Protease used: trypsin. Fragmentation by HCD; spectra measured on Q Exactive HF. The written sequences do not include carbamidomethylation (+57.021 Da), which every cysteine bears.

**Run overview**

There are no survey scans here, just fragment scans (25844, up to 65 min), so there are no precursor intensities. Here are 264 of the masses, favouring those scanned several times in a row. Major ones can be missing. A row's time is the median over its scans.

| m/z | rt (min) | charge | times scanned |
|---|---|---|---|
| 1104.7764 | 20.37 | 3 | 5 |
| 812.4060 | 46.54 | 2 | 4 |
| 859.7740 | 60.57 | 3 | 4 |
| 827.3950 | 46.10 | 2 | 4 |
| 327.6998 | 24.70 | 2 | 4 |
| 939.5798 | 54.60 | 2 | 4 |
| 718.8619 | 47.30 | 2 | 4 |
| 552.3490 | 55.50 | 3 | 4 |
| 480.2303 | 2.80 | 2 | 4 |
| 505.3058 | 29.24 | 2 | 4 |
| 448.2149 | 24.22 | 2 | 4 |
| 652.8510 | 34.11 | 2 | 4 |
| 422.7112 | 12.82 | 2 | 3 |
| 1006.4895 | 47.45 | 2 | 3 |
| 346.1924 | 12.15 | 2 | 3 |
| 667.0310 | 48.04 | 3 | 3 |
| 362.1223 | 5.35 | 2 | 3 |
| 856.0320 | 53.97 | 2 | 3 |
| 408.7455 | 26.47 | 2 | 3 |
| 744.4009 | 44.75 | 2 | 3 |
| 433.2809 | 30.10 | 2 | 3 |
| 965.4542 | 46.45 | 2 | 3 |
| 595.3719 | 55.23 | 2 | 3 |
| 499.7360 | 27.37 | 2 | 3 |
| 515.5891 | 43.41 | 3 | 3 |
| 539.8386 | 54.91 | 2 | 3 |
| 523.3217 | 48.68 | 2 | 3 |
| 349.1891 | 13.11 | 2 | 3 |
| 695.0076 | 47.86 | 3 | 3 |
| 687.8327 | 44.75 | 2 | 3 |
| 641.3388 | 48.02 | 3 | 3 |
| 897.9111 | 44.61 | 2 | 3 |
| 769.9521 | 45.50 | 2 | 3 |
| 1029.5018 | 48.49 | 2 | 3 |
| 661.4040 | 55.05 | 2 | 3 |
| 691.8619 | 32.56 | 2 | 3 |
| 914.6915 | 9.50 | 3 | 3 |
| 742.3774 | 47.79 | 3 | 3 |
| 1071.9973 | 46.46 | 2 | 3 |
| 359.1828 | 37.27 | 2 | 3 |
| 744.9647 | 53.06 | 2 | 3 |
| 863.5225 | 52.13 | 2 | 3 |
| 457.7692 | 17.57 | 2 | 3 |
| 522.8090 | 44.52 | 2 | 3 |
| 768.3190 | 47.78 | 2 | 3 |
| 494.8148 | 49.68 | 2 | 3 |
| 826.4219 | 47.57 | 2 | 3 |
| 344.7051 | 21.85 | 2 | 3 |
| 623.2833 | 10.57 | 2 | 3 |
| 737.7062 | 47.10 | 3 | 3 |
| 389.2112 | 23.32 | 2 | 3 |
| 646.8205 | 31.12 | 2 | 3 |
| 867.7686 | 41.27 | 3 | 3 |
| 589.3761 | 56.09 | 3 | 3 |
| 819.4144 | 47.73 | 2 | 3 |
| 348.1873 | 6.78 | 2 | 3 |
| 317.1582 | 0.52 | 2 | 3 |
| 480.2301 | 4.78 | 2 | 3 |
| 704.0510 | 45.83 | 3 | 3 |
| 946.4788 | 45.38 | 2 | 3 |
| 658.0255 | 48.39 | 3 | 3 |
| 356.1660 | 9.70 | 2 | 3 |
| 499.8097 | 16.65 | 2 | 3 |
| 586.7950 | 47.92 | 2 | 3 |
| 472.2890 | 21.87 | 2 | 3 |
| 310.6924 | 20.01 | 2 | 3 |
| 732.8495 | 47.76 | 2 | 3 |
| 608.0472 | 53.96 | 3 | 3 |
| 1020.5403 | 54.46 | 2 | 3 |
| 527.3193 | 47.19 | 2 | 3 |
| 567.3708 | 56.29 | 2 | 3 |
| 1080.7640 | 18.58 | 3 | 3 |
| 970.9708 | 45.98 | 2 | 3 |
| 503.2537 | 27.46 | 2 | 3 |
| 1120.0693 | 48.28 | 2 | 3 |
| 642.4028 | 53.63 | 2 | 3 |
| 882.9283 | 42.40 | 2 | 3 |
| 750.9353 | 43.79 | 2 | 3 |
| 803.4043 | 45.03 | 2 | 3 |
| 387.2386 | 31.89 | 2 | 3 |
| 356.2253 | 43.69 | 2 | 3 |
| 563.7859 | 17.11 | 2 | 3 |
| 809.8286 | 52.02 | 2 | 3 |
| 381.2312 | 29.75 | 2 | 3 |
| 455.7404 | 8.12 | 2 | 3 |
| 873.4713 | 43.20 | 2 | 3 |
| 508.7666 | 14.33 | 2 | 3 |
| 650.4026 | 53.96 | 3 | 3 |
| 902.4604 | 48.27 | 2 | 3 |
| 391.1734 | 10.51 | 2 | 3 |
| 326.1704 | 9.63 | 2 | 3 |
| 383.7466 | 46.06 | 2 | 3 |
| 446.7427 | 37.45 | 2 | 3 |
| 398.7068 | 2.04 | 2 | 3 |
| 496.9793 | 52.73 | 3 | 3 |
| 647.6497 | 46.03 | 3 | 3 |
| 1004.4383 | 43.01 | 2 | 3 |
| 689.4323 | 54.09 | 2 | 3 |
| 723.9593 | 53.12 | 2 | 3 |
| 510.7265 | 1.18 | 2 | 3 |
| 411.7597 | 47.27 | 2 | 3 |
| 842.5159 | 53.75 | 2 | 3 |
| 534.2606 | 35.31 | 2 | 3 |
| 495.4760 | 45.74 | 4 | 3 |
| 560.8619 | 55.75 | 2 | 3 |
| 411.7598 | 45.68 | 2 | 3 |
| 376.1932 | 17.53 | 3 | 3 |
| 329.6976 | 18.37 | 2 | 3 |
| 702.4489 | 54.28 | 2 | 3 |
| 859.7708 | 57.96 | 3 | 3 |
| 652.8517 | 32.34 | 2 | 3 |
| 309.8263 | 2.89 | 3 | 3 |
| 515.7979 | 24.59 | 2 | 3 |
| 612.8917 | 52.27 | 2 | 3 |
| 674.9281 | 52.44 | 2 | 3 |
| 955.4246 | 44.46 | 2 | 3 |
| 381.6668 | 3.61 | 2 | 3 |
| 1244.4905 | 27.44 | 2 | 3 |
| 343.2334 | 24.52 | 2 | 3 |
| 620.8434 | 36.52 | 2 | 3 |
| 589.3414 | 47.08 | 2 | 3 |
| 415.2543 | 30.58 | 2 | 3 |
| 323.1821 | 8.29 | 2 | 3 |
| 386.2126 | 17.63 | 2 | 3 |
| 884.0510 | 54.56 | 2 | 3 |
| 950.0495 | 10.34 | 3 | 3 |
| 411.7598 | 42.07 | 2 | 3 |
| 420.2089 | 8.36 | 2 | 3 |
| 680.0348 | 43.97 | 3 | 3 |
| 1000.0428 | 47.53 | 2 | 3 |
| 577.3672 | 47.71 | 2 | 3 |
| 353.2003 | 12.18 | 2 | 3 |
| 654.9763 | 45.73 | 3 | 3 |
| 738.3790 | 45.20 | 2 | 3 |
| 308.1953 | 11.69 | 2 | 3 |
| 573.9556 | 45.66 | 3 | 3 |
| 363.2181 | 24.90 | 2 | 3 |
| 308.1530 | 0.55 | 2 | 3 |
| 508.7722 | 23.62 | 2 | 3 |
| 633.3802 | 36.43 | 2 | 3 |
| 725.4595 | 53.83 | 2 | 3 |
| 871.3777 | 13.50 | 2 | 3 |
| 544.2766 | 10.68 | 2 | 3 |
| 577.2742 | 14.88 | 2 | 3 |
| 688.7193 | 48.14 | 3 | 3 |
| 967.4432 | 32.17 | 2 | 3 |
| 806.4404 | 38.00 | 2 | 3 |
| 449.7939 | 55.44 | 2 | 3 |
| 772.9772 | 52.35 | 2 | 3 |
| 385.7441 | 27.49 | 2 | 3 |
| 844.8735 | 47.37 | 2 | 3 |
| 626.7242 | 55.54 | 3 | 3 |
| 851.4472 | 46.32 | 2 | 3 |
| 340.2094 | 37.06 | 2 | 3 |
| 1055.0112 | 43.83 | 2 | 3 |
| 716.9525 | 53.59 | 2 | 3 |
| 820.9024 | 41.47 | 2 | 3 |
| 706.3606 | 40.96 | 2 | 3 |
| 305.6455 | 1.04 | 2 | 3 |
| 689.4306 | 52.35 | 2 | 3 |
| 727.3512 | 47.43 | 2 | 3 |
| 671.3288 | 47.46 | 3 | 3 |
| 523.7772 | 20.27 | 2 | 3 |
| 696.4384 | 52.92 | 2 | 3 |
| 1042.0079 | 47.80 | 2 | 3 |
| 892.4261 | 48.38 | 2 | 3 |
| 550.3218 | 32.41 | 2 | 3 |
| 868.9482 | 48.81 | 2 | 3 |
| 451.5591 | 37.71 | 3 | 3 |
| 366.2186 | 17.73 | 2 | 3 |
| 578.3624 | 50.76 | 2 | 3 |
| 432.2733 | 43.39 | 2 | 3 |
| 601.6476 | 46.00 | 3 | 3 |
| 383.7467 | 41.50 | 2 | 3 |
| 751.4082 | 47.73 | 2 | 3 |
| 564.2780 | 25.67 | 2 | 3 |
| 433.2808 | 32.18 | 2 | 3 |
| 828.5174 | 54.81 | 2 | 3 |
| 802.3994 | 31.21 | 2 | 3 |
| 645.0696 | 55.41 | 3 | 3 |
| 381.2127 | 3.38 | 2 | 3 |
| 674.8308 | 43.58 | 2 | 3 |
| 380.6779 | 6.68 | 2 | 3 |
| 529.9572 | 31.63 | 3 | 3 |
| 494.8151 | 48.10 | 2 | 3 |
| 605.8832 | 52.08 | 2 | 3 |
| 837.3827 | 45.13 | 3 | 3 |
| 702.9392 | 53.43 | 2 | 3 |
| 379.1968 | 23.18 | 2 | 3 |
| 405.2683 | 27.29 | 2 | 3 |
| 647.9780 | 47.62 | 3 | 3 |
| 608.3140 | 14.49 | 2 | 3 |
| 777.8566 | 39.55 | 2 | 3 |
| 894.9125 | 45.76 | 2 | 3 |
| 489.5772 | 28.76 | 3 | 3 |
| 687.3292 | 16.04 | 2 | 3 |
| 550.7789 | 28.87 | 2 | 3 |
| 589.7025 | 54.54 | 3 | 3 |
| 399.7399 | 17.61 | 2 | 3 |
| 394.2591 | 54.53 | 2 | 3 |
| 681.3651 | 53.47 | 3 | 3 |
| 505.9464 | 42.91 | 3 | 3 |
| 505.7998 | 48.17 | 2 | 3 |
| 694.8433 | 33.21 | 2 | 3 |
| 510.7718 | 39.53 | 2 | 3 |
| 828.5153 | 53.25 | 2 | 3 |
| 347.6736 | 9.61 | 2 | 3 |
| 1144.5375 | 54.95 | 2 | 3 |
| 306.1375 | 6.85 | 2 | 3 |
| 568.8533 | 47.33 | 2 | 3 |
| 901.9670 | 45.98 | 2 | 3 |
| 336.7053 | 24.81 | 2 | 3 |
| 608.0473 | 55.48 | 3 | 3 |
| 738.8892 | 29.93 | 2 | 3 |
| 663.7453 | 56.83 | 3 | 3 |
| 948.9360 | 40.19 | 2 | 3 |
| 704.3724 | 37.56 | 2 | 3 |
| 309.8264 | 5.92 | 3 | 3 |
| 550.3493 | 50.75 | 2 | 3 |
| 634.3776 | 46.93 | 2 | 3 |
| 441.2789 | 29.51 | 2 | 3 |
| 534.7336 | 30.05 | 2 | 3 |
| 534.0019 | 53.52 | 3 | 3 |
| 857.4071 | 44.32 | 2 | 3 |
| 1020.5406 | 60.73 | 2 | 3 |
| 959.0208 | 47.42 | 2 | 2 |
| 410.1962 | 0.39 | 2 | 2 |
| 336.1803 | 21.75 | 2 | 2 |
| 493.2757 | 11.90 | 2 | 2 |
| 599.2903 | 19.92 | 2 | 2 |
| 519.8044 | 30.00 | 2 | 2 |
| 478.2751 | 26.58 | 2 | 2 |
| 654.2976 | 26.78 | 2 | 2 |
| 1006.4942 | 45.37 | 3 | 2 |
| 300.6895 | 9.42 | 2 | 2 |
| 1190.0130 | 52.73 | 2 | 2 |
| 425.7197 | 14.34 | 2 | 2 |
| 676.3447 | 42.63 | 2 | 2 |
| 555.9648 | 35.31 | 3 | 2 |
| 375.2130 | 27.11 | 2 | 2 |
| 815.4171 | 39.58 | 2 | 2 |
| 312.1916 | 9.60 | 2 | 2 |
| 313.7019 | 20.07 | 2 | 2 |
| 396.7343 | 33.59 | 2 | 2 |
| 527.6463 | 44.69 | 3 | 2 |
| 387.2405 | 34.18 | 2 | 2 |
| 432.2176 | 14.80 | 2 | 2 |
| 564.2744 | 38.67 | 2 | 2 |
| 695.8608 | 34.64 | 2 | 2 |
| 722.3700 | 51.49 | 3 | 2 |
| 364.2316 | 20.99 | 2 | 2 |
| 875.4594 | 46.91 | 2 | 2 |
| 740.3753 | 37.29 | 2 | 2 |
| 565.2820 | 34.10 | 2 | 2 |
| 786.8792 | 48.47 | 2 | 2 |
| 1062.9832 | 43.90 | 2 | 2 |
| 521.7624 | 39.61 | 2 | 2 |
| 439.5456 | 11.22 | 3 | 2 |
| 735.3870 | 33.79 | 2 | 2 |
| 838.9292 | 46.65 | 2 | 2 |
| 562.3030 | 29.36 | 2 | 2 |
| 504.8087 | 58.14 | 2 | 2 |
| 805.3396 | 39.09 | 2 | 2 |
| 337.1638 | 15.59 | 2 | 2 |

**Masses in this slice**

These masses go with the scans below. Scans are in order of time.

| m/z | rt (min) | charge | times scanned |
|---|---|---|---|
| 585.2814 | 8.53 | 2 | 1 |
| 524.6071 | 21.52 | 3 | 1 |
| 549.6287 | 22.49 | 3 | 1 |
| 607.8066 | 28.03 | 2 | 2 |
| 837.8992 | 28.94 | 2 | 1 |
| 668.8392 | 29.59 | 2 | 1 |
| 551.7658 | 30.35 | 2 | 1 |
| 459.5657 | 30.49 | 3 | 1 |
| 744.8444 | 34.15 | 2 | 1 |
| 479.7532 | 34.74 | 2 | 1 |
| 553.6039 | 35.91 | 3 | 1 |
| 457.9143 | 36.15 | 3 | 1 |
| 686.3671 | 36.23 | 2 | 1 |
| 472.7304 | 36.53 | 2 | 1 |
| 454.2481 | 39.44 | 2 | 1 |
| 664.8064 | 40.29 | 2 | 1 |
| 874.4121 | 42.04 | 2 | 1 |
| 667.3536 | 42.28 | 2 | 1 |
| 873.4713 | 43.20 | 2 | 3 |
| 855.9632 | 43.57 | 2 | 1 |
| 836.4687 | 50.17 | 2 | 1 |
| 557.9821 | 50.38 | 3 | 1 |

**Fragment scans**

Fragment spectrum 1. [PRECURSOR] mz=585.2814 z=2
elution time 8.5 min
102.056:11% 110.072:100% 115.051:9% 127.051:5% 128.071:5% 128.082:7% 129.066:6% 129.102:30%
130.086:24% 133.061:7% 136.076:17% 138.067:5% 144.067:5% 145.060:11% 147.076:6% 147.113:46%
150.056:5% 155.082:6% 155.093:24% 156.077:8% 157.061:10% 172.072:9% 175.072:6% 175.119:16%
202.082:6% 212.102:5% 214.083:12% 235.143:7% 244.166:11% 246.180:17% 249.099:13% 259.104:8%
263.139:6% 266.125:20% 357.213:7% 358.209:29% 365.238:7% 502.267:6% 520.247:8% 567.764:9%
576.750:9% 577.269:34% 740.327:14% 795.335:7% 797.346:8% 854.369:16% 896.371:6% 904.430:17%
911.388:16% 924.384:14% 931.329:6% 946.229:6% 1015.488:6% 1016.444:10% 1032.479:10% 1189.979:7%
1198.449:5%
Ion assignments:
mz,ion
147.113,y1 +K
246.180,y2 +V
904.430,y8
1032.479,y9 +Q
266.125,b2 +HQ
795.335,b7
924.384,b8 +E
129.102,y1-H2O
130.086,y1-NH3
357.213,y3-H2O
249.099,b2-NH3
102.056,immonium E
110.072,immonium H
Call: HQNVNSDEVK
Match confidence: firm, 99%

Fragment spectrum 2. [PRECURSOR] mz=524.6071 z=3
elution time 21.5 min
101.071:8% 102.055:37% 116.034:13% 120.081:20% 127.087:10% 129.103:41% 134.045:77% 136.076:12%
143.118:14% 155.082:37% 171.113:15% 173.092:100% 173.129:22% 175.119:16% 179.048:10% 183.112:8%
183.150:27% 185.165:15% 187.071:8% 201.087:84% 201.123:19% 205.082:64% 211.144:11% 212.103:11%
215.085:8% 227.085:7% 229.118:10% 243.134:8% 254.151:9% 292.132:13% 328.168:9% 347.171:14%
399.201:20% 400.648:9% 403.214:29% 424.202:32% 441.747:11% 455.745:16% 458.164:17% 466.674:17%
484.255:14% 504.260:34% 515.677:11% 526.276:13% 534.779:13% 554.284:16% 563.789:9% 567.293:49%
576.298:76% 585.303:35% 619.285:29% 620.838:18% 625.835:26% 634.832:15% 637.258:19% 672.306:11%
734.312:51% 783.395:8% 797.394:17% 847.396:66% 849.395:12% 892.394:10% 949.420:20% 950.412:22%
Ion assignments:
mz,ion
134.045,y1 +D
205.082,y2 +A
403.214,y4 +VV
504.260,y5 +T
797.394,b7
399.201,b7²⁺
455.745,b8²⁺ +I
484.255,b9²⁺ +G
534.779,b10²⁺ +T
585.303,b11²⁺ +T
634.832,b12²⁺ +V
116.034,y1-H2O
187.071,y2-H2O
211.144,b2-NH3
576.298,b11-H2O²⁺
625.835,b12-H2O²⁺
102.055,immonium E
Call: KVVM[Oxidation]GEHIGTTVVAD
Match confidence: firm, 99%

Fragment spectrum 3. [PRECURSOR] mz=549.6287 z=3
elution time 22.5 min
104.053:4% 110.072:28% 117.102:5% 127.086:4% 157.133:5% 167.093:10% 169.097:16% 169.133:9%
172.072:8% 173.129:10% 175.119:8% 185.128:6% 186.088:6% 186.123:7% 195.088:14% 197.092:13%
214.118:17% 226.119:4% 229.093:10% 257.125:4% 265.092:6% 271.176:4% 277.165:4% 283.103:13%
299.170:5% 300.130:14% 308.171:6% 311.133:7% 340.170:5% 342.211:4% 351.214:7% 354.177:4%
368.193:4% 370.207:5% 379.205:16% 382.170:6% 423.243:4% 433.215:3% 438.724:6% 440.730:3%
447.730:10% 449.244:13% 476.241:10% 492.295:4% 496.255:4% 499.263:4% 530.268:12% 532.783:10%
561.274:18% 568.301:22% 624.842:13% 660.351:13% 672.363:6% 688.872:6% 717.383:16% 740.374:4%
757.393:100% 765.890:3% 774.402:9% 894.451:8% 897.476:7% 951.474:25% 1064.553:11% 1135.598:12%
Ion assignments:
mz,ion
175.119,y1 +R
433.215,y4 +SGN
561.274,y6 +GA
757.393,y8 +PV
379.205,y8²⁺
894.451,y9 +H
447.730,y9²⁺
951.474,y10 +G
476.241,y10²⁺
1064.553,y11 +L
532.783,y11²⁺
1135.598,y12 +A
568.301,y12²⁺
624.842,y13²⁺ +I
688.872,y15²⁺ +GA
717.383,y16²⁺ +G
774.402,y17²⁺ +N
214.118,b2 +VN
740.374,y8-NH3
438.724,y9-H2O²⁺
765.890,y17-NH3²⁺
197.092,b2-NH3
311.133,b4-NH3
382.170,b5-NH3
186.123,a2
157.133,internal AI-CO
167.093,internal GH-CO
172.072,internal NG
185.128,internal AI
186.088,internal GGA
195.088,internal GH
229.093,internal NGG
299.170,internal GGAI
300.130,internal NGGA
308.171,internal LGH
110.072,immonium H
Call: VNGGAIALGHPVGASGNR
Match confidence: firm, 99%

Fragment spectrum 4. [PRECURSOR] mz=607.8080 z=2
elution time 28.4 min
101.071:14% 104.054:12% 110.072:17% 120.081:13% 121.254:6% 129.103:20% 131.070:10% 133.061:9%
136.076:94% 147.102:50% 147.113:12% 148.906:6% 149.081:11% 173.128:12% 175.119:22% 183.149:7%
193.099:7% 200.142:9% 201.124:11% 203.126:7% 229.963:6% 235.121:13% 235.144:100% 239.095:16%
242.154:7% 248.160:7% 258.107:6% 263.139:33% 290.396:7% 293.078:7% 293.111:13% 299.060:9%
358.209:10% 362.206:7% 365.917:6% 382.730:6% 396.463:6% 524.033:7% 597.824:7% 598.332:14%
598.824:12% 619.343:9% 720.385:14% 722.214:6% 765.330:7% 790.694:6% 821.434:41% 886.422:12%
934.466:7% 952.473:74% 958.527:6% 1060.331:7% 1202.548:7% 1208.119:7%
Ion assignments:
mz,ion
175.119,y1 +R
619.343,y5
720.385,y6 +T
821.434,y7 +T
952.473,y8 +M
263.139,b2 +YV
934.466,y8-H2O
235.144,a2
104.054,immonium M
136.076,immonium Y
Call: YVMTTTTLER
Match confidence: good, 90%

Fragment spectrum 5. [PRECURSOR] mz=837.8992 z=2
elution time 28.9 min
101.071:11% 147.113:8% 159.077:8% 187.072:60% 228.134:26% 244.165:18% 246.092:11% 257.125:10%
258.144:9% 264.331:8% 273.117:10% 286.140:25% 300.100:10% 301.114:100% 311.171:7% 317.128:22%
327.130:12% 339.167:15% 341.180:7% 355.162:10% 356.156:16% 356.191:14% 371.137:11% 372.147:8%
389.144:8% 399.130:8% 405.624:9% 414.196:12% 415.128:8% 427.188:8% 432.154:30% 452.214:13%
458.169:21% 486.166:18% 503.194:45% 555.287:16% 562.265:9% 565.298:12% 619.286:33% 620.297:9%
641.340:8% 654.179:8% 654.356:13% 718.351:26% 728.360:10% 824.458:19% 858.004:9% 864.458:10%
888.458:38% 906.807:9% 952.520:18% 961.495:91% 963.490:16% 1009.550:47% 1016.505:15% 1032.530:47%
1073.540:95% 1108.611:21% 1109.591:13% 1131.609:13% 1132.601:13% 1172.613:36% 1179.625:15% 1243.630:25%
Ion assignments:
mz,ion
147.113,y1 +K
244.165,y2 +P
562.265,y5 +GM[Oxidation]N
619.286,y6 +G
718.351,y7 +V
888.458,y9 +GI
1016.505,y11 +GA
1073.540,y12 +G
1172.613,y13 +V
1243.630,y14 +A
187.072,b2 +DA
301.114,b3 +N
432.154,b4 +M
503.194,b5 +A
341.180,y3-NH3
555.287,y6-CH4SO
654.356,y7-CH4SO
824.458,y9-CH4SO
952.520,y11-CH4SO
1108.611,y13-CH4SO
415.128,b4-NH3
486.166,b5-NH3
159.077,a2
273.117,a3
228.134,internal AVG
246.092,internal NM
317.128,internal ANM
Call: DANMAVGGAGIVGGM[Oxidation]NPK
Match confidence: firm, 99%

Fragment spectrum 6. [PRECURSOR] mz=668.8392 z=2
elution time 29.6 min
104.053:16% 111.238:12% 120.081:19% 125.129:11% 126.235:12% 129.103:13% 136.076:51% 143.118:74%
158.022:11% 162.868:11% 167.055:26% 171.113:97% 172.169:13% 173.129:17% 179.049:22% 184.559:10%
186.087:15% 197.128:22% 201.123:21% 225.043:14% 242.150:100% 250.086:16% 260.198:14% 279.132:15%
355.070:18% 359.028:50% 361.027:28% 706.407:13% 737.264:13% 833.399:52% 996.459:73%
Ion assignments:
mz,ion
260.198,y2 +IK
833.399,y8
996.459,y9 +Y
171.113,b2 +GL
242.150,b3 +A
129.103,y1-H2O
143.118,a2
136.076,immonium Y
Call: GLAVYGENGTDIK
Match confidence: good, 90%

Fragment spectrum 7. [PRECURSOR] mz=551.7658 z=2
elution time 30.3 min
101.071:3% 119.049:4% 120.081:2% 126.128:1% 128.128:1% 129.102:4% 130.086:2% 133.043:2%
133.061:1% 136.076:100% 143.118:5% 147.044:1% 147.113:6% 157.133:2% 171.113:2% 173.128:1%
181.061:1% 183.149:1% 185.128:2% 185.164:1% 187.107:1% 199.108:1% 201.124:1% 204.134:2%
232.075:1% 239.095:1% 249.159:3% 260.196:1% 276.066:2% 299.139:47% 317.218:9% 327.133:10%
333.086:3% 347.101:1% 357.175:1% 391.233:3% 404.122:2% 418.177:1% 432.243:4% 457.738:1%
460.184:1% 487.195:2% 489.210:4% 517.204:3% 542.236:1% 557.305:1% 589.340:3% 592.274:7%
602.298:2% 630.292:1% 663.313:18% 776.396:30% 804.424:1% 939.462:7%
Ion assignments:
mz,ion
147.113,y1 +K
260.196,y2 +I
317.218,y3 +G
432.243,y4 +D
592.274,y5 +C
663.313,y6 +A
776.396,y7 +L
939.462,y8 +Y
327.133,b2 +YY
129.102,y1-H2O
130.086,y1-NH3
299.139,a2
143.118,internal GI-CO
157.133,internal LA-CO
171.113,internal GI
185.128,internal LA
232.075,internal AC
276.066,internal CD
333.086,internal CDG
347.101,internal ACD
404.122,internal ACDG
460.184,internal LACD
133.043,immonium C(cam)
136.076,immonium Y
Call: YYLACDGIK
Match confidence: firm, 99%

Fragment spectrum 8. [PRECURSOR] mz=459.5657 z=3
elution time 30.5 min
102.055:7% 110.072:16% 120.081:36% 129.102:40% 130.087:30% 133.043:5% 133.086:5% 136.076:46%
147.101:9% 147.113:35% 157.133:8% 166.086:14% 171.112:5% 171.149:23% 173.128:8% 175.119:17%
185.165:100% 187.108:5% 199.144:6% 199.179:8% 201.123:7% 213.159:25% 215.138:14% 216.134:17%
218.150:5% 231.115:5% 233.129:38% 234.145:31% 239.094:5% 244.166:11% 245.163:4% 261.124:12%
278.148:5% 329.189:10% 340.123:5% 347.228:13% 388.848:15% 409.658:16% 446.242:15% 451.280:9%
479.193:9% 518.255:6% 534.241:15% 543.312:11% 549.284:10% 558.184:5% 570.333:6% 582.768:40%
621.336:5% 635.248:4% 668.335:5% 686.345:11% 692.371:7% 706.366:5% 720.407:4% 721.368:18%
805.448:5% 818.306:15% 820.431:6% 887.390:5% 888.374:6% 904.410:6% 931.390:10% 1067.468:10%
Ion assignments:
mz,ion
147.113,y1 +K
234.145,y2 +S
347.228,y3 +I
549.284,y5 +SD
686.345,y6 +H
904.410,y7 +W[Dioxidation]
1067.468,y8 +Y
534.241,y8²⁺
582.768,y9²⁺ +P
388.848,y9³⁺
213.159,b2 +VL
129.102,y1-H2O
130.087,y1-NH3
216.134,y2-H2O
668.335,y6-H2O
887.390,y7-NH3
185.165,a2
173.128,internal IS-CO
201.123,internal IS
233.129,internal PY-CO
261.124,internal PY
340.123,internal HSD
479.193,internal PYW[Dioxidation]
818.306,internal PYW[Dioxidation]HSD
110.072,immonium H
136.076,immonium Y
Call: VLPYW[Dioxidation]HSDISK
Match confidence: good, 90%

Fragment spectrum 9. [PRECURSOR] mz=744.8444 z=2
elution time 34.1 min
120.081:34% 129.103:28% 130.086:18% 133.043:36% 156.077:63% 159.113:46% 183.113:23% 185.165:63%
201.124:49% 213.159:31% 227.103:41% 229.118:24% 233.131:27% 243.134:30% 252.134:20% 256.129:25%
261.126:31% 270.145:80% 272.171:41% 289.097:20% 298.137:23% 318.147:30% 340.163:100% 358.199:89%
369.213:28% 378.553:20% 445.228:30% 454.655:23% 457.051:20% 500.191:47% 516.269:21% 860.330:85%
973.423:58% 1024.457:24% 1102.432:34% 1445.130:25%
Ion assignments:
mz,ion
156.077,y1 +H
340.163,y3 +PS
500.191,y4 +C
860.330,y7 +SCI
973.423,y8 +I
201.124,b2 +LS
516.269,b5 +SVE
183.113,b2-H2O
270.145,b3-H2O
369.213,b4-H2O
229.118,internal VE
243.134,internal EI
133.043,immonium C(cam)
Call: LSSVEISCICPSH
Match confidence: firm, 99%

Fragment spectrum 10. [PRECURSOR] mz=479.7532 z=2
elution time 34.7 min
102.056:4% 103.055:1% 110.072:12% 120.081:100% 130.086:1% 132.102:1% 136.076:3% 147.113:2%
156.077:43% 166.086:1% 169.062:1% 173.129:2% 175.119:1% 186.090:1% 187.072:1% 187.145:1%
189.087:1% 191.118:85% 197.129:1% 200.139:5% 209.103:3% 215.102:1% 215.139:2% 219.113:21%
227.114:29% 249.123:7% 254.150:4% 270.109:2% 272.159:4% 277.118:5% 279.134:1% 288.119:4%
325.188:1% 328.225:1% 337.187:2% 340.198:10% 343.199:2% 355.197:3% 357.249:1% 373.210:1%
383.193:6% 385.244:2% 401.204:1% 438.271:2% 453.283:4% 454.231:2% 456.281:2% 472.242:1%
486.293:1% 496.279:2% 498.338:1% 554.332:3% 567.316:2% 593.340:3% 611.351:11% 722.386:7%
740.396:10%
Ion assignments:
mz,ion
156.077,y1 +H
227.114,y2 +A
340.198,y3 +L
453.283,y4 +L
554.332,y5 +T
611.351,y6 +G
740.396,y7 +E
219.113,b2 +AF
209.103,y2-H2O
593.340,y6-H2O
722.386,y7-H2O
191.118,a2
169.062,internal EG-H2O
187.072,internal EG
187.145,internal TL-CO
197.129,internal TL-H2O
215.139,internal TL
249.123,internal FE-CO
254.150,internal GTL-H2O
270.109,internal EGT-H2O
272.159,internal GTL
277.118,internal FE
288.119,internal EGT
328.225,internal TLL
385.244,internal GTLL
401.204,internal EGTL
102.056,immonium E
110.072,immonium H
120.081,immonium F
Call: AFEGTLLAH
Match confidence: firm, 99%

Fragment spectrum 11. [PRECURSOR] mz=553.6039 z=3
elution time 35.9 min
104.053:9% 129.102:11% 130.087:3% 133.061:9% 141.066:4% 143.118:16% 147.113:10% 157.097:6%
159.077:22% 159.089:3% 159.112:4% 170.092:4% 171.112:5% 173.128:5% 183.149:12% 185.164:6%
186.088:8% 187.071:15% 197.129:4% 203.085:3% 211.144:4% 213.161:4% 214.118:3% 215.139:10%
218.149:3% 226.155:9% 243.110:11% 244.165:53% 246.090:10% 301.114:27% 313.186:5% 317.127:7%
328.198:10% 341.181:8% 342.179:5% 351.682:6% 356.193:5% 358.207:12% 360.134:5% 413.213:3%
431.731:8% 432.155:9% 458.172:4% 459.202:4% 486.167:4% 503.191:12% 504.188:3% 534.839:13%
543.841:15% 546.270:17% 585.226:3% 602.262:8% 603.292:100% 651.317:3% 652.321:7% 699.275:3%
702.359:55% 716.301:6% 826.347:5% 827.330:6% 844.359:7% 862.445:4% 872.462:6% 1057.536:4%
Relative to scan 5, the neutral mass is about 15.99 Da lighter. The peaks in common include that scan's b2, b3, b4, b5, y1 and y2. Moved by the same mass: that scan's y5 to 546.270, y6 to 603.292, y7 to 702.359, y9 to 872.462, y12 to 1057.536.
Ion assignments:
mz,ion
147.113,y1 +K
244.165,y2 +P
358.207,y3 +N
546.270,y5 +GM
603.292,y6 +G
702.359,y7 +V
351.682,y7²⁺
872.462,y9 +GI
1057.536,y12 +GGA
187.071,b2 +DA
301.114,b3 +N
432.155,b4 +M
503.191,b5 +A
602.262,b6 +V
716.301,b8 +GG
844.359,b10 +AG
129.102,y1-H2O
130.087,y1-NH3
226.155,y2-H2O
341.181,y3-NH3
486.167,b5-NH3
699.275,b8-NH3
826.347,b10-H2O
827.330,b10-NH3
159.077,a2
143.118,internal AV-CO
157.097,internal VG
171.112,internal AV
185.164,internal IV-CO
186.088,internal AN
203.085,internal MA
213.161,internal IV
214.118,internal VGG
243.110,internal GGAG
246.090,internal NM
317.127,internal ANM
360.134,internal GGMN
104.053,immonium M
Call: DANMAVGGAGIVGGMNPK
Match confidence: firm, 99%

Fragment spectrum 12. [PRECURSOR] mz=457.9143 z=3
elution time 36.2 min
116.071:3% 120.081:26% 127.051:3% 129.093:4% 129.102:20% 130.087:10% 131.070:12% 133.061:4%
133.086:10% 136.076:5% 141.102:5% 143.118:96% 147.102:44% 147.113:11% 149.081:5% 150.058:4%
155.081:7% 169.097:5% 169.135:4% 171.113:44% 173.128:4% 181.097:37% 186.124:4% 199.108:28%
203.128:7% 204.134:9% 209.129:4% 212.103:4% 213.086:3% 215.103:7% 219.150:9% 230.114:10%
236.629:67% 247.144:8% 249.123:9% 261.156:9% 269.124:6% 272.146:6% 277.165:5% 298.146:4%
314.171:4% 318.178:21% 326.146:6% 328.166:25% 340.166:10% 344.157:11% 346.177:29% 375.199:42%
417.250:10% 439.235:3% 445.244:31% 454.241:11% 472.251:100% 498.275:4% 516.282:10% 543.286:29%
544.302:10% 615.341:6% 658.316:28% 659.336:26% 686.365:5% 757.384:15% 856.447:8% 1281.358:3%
Ion assignments:
mz,ion
147.113,y1 +K
204.134,y2 +G
261.156,y3 +G
318.178,y4 +G
375.199,y5 +G
472.251,y6 +P
236.629,y6²⁺
543.286,y7 +A
272.146,y7²⁺
658.316,y8 +D
757.384,y9 +V
856.447,y10 +V
171.113,b2 +AV
516.282,b5 +PTF
129.102,y1-H2O
130.087,y1-NH3
186.124,y2-H2O
498.275,b5-H2O
143.118,a2
686.365,precursor²⁺
141.102,internal AP-CO
155.081,internal PG
169.097,internal AP
181.097,internal PT-H2O
199.108,internal PT
212.103,internal PGG
215.103,internal VD
219.150,internal FV-CO
247.144,internal FV
249.123,internal TF
269.124,internal PGGG
314.171,internal VVD
326.146,internal PGGGG
328.166,internal PTF-H2O
346.177,internal PTF
445.244,internal VPTF
659.336,internal PTFVVD
120.081,immonium F
Call: AVPTFVVDAPGGGGK
Match confidence: firm, 99%

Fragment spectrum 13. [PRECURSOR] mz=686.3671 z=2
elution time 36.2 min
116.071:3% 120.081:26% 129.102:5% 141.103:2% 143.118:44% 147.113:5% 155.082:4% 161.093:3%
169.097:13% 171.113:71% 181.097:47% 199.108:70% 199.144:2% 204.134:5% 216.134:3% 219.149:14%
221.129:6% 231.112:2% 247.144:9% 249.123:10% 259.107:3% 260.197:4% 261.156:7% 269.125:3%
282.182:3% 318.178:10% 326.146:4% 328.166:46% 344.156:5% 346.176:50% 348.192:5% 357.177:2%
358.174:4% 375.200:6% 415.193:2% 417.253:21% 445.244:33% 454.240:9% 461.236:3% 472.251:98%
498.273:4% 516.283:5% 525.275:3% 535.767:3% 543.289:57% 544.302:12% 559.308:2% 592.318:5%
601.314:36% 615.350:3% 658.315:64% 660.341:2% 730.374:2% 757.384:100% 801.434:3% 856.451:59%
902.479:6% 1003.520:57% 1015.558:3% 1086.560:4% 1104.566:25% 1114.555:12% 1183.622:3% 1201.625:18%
The same neutral mass as scan 12, in a different charge state and at about the same time. Recurring here: scan 12's y3, y4, y5, y6, y7, y8, y9 and y10.
Ion assignments:
mz,ion
147.113,y1 +K
204.134,y2 +G
261.156,y3 +G
318.178,y4 +G
375.200,y5 +G
472.251,y6 +P
543.289,y7 +A
658.315,y8 +D
757.384,y9 +V
856.451,y10 +V
1003.520,y11 +F
1104.566,y12 +T
1201.625,y13 +P
601.314,y13²⁺
171.113,b2 +AV
516.283,b5 +PTF
615.350,b6 +V
129.102,y1-H2O
358.174,y5-NH3
1086.560,y12-H2O
1183.622,y13-H2O
498.273,b5-H2O
143.118,a2
141.103,internal AP-CO
155.082,internal PG
169.097,internal AP
181.097,internal PT-H2O
199.108,internal PT
199.144,internal VV
219.149,internal FV-CO
221.129,internal TF-CO
231.112,internal TF-H2O
247.144,internal FV
249.123,internal TF
269.125,internal PGGG
326.146,internal PGGGG
328.166,internal PTF-H2O
346.176,internal PTF
348.192,internal TFV
445.244,internal VPTF
461.236,internal FVVD
120.081,immonium F
Call: AVPTFVVDAPGGGGK
Match confidence: firm, 99%

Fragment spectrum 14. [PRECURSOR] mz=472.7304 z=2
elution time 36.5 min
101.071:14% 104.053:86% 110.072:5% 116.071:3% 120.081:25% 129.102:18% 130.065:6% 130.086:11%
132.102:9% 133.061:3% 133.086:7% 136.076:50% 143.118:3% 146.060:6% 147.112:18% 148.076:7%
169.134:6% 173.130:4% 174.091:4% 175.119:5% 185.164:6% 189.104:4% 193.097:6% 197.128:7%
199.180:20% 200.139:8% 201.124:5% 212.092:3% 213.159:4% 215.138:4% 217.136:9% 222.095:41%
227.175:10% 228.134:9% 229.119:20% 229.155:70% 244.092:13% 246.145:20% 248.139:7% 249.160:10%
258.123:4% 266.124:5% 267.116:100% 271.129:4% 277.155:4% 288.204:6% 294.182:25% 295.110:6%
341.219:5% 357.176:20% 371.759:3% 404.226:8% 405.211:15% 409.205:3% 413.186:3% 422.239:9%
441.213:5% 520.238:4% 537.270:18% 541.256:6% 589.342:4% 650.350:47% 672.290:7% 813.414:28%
Ion assignments:
mz,ion
147.112,y1 +K
294.182,y2 +F
422.239,y3 +Q
537.270,y4 +D
650.350,y5 +L
813.414,y6 +Y
295.110,b2 +MY
129.102,y1-H2O
130.086,y1-NH3
277.155,y2-NH3
404.226,y3-H2O
405.211,y3-NH3
520.238,y4-NH3
267.116,a2
201.124,internal LD-CO
229.119,internal LD
244.092,internal DQ
357.176,internal LDQ
101.071,immonium Q
104.053,immonium M
120.081,immonium F
136.076,immonium Y
Call: MYLDQFK
Match confidence: firm, 98%

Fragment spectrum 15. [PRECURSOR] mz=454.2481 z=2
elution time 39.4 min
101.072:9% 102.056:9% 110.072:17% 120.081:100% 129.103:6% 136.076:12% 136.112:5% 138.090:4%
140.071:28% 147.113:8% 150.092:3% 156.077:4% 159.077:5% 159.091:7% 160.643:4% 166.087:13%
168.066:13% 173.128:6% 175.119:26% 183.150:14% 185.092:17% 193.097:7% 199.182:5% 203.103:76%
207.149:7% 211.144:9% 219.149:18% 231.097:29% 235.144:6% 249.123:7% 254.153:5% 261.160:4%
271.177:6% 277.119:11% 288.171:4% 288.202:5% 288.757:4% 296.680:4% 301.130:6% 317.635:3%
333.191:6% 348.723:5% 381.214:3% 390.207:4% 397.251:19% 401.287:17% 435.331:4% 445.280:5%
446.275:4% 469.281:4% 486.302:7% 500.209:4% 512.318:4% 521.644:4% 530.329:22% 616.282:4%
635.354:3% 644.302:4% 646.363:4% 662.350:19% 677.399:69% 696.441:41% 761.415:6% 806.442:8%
Ion assignments:
mz,ion
175.119,y1 +R
288.202,y2 +L
401.287,y3 +L
530.329,y4 +E
677.399,y5 +F
806.442,y6 +E
231.097,b2 +TE
271.177,y2-NH3
512.318,y4-H2O
203.103,a2
249.123,internal EF-CO
277.119,internal EF
102.056,immonium E
120.081,immonium F
Call: TEFELLR
Match confidence: firm, 99%

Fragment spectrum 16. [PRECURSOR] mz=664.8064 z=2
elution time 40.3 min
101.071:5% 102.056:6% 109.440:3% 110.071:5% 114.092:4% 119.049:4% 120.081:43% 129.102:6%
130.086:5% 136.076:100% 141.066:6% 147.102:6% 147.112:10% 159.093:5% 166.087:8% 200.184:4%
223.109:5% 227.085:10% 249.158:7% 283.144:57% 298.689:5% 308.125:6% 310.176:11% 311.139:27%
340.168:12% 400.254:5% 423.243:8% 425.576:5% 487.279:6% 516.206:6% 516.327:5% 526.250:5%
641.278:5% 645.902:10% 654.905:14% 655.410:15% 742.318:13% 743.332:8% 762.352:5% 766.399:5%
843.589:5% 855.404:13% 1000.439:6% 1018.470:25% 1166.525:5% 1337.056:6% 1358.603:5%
Ion assignments:
mz,ion
147.112,y1 +K
310.176,y2 +Y
526.250,y4 +SE
641.278,y5 +D
742.318,y6 +T
855.404,y7 +L
1018.470,y8 +Y
311.139,b2 +YF
129.102,y1-H2O
130.086,y1-NH3
283.144,a2
102.056,immonium E
120.081,immonium F
136.076,immonium Y
Call: YFYLTDSEYK
Match confidence: firm, 99%

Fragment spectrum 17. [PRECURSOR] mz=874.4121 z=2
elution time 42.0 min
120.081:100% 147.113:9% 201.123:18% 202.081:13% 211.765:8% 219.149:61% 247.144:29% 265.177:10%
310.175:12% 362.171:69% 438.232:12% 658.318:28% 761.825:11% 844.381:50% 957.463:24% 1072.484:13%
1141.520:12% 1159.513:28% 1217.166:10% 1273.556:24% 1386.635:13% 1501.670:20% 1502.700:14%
Ion assignments:
mz,ion
147.113,y1 +K
310.175,y2 +Y
438.232,y4 +GA
658.318,y6 +GY
844.381,y8 +GE
957.463,y9 +I
1072.484,y10 +D
1159.513,y11 +S
1273.556,y12 +N
1386.635,y13 +L
1501.670,y14 +D
247.144,b2 +FV
362.171,b3 +D
1141.520,y11-H2O
219.149,a2
202.081,internal NS
120.081,immonium F
Call: FVDLNSDIGEGYGAYK
Match confidence: firm, 99%

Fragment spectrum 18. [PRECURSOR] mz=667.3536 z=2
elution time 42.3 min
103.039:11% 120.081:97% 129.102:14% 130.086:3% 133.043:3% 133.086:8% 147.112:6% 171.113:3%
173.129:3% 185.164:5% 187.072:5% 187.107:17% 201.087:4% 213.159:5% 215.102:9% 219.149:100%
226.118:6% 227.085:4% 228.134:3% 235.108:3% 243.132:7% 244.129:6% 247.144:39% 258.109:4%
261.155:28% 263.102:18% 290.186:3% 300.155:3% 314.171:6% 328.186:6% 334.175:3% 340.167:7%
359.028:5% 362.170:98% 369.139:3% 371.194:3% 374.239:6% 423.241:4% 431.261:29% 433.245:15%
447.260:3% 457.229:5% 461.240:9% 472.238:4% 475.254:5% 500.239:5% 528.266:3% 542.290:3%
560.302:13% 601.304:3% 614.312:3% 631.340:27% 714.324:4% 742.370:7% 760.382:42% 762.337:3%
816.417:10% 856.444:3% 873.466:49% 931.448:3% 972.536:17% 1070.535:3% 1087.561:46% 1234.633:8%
Ion assignments:
mz,ion
147.112,y1 +K
261.155,y2 +N
374.239,y3 +L
431.261,y4 +G
560.302,y5 +E
631.340,y6 +A
760.382,y7 +E
873.466,y8 +I
972.536,y9 +V
1087.561,y10 +D
1234.633,y11 +F
247.144,b2 +VF
362.170,b3 +D
461.240,b4 +V
129.102,y1-H2O
130.086,y1-NH3
244.129,y2-NH3
542.290,y5-H2O
614.312,y6-NH3
742.370,y7-H2O
856.444,y8-NH3
1070.535,y10-NH3
219.149,a2
334.175,a3
433.245,a4
171.113,internal GL
185.164,internal VI-CO
187.072,internal EG
187.107,internal DV-CO
201.087,internal EA
213.159,internal VI
215.102,internal DV
228.134,internal LN
235.108,internal FD-CO
243.132,internal IE
258.109,internal AEG
263.102,internal FD
300.155,internal EGL
314.171,internal IEA
328.186,internal DVI
371.194,internal AEGL
457.229,internal DVIE
475.254,internal FDVI
120.081,immonium F
Call: VFDVIEAEGLNK
Match confidence: firm, 99%

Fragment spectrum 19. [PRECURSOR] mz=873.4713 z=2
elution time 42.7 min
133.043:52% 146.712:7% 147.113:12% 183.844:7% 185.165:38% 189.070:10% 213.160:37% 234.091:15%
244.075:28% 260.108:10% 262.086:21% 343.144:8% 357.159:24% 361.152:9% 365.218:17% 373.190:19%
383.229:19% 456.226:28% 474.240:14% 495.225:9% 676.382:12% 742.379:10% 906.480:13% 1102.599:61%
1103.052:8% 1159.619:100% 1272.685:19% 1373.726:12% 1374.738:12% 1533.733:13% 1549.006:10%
Ion assignments:
mz,ion
147.113,y1 +K
676.382,y6
906.480,y8 +TE
1102.599,y10 +PV
1159.619,y11 +G
213.160,b2 +IV
373.190,b3 +C
474.240,b4 +T
456.226,b4-H2O
185.165,a2
234.091,internal CT-CO
244.075,internal CT-H2O
260.108,internal VC
262.086,internal CT
343.144,internal VCT-H2O
361.152,internal VCT
133.043,immonium C(cam)
Call: IVCTIGPVTESVETLK
Match confidence: firm, 99%

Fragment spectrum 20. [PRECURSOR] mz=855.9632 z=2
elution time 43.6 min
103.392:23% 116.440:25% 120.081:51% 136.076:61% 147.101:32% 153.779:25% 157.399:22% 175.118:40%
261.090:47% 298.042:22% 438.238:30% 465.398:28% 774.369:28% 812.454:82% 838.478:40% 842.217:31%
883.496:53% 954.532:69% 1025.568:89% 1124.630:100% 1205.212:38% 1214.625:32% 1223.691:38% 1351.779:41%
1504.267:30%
Ion assignments:
mz,ion
175.118,y1 +R
812.454,y7
883.496,y8 +A
954.532,y9 +A
1025.568,y10 +A
1124.630,y11 +V
1223.691,y12 +V
1351.779,y14 +GA
261.090,b2 +ME
Call: MEVGAVVAAAPVENVVR
Match confidence: firm, 99%

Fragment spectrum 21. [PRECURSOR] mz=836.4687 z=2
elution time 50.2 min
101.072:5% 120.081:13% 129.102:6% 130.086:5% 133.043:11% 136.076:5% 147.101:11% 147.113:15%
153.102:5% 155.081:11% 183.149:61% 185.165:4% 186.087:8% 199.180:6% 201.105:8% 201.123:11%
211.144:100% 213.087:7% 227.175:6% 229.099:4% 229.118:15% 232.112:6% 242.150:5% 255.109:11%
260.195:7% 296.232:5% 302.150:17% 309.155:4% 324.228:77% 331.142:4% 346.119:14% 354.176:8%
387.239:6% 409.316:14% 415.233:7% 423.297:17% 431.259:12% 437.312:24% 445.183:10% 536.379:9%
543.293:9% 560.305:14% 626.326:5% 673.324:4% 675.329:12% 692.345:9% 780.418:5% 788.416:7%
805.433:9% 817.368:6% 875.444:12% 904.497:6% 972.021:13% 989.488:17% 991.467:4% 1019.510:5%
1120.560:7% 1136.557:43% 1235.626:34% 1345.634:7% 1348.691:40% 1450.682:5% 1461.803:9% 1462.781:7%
Ion assignments:
mz,ion
147.113,y1 +K
260.195,y2 +L
431.259,y4 +GN
560.305,y5 +E
675.329,y6 +D
788.416,y7 +L
875.444,y8 +S
989.488,y9 +N
1136.557,y10 +F
1235.626,y11 +V
1461.803,y13 +II
211.144,b2 +LP
324.228,b3 +I
437.312,b4 +I
536.379,b5 +V
129.102,y1-H2O
130.086,y1-NH3
183.149,a2
296.232,a3
409.316,a4
199.180,internal II-CO
201.123,internal SL
227.175,internal II
229.118,internal LD
423.297,internal PIIV
120.081,immonium F
Call: LPIIVFNSLDEGNLK
Match confidence: firm, 99%

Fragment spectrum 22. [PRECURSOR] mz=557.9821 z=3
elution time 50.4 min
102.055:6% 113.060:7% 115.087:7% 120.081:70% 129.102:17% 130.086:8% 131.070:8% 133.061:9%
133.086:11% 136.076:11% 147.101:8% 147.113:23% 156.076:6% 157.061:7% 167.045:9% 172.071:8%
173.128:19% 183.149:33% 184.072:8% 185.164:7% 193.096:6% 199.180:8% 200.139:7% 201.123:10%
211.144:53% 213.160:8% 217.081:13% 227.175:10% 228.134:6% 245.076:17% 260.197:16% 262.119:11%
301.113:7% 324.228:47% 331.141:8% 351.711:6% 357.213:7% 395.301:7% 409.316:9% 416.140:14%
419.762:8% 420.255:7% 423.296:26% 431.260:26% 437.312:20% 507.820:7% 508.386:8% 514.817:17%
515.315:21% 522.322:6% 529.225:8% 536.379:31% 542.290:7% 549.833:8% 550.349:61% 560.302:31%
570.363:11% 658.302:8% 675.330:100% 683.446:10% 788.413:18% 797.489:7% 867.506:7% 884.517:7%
The same neutral mass as scan 21, in a different charge state and at about the same time. The peaks in common include scan 21's b4, b5, y1, y2, y4, y5, y6 and y7.
Ion assignments:
mz,ion
147.113,y1 +K
260.197,y2 +L
431.260,y4 +GN
560.302,y5 +E
675.330,y6 +D
788.413,y7 +L
211.144,b2 +LP
324.228,b3 +I
437.312,b4 +I
536.379,b5 +V
683.446,b6 +F
797.489,b7 +N
884.517,b8 +S
129.102,y1-H2O
130.086,y1-NH3
357.213,y3-NH3
542.290,y5-H2O
658.302,y6-NH3
183.149,a2
409.316,a4
508.386,a5
172.071,internal GN
173.128,internal SL-CO
185.164,internal IV-CO
199.180,internal II-CO
200.139,internal NL-CO
201.123,internal SL
213.160,internal IV
217.081,internal DE-CO
227.175,internal II
228.134,internal NL
245.076,internal DE
262.119,internal FN
301.113,internal EGN
416.140,internal DEGN
423.296,internal PIIV
570.363,internal PIIVF
102.055,immonium E
120.081,immonium F
Call: LPIIVFNSLDEGNLK
Match confidence: firm, 99%

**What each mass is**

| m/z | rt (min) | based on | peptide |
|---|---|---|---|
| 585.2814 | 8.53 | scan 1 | HQNVNSDEVK |
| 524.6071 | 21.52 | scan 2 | KVVM[Oxidation]GEHIGTTVVAD |
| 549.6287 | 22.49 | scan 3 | VNGGAIALGHPVGASGNR |
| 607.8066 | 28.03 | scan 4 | YVMTTTTLER |
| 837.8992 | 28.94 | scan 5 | DANMAVGGAGIVGGM[Oxidation]NPK |
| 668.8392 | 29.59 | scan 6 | GLAVYGENGTDIK |
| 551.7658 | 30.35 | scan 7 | YYLACDGIK |
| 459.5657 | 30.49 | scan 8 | VLPYW[Dioxidation]HSDISK |
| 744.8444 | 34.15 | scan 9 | LSSVEISCICPSH |
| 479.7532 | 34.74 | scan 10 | AFEGTLLAH |
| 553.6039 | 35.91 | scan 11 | DANMAVGGAGIVGGMNPK |
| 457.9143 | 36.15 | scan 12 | AVPTFVVDAPGGGGK |
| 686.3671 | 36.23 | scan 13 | AVPTFVVDAPGGGGK |
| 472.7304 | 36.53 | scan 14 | MYLDQFK |
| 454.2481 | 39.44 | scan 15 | TEFELLR |
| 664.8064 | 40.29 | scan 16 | YFYLTDSEYK |
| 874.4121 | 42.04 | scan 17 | FVDLNSDIGEGYGAYK |
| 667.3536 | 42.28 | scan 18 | VFDVIEAEGLNK |
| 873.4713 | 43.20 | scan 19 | IVCTIGPVTESVETLK |
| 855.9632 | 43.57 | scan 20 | MEVGAVVAAAPVENVVR |
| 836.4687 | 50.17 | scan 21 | LPIIVFNSLDEGNLK |
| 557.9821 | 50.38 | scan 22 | LPIIVFNSLDEGNLK |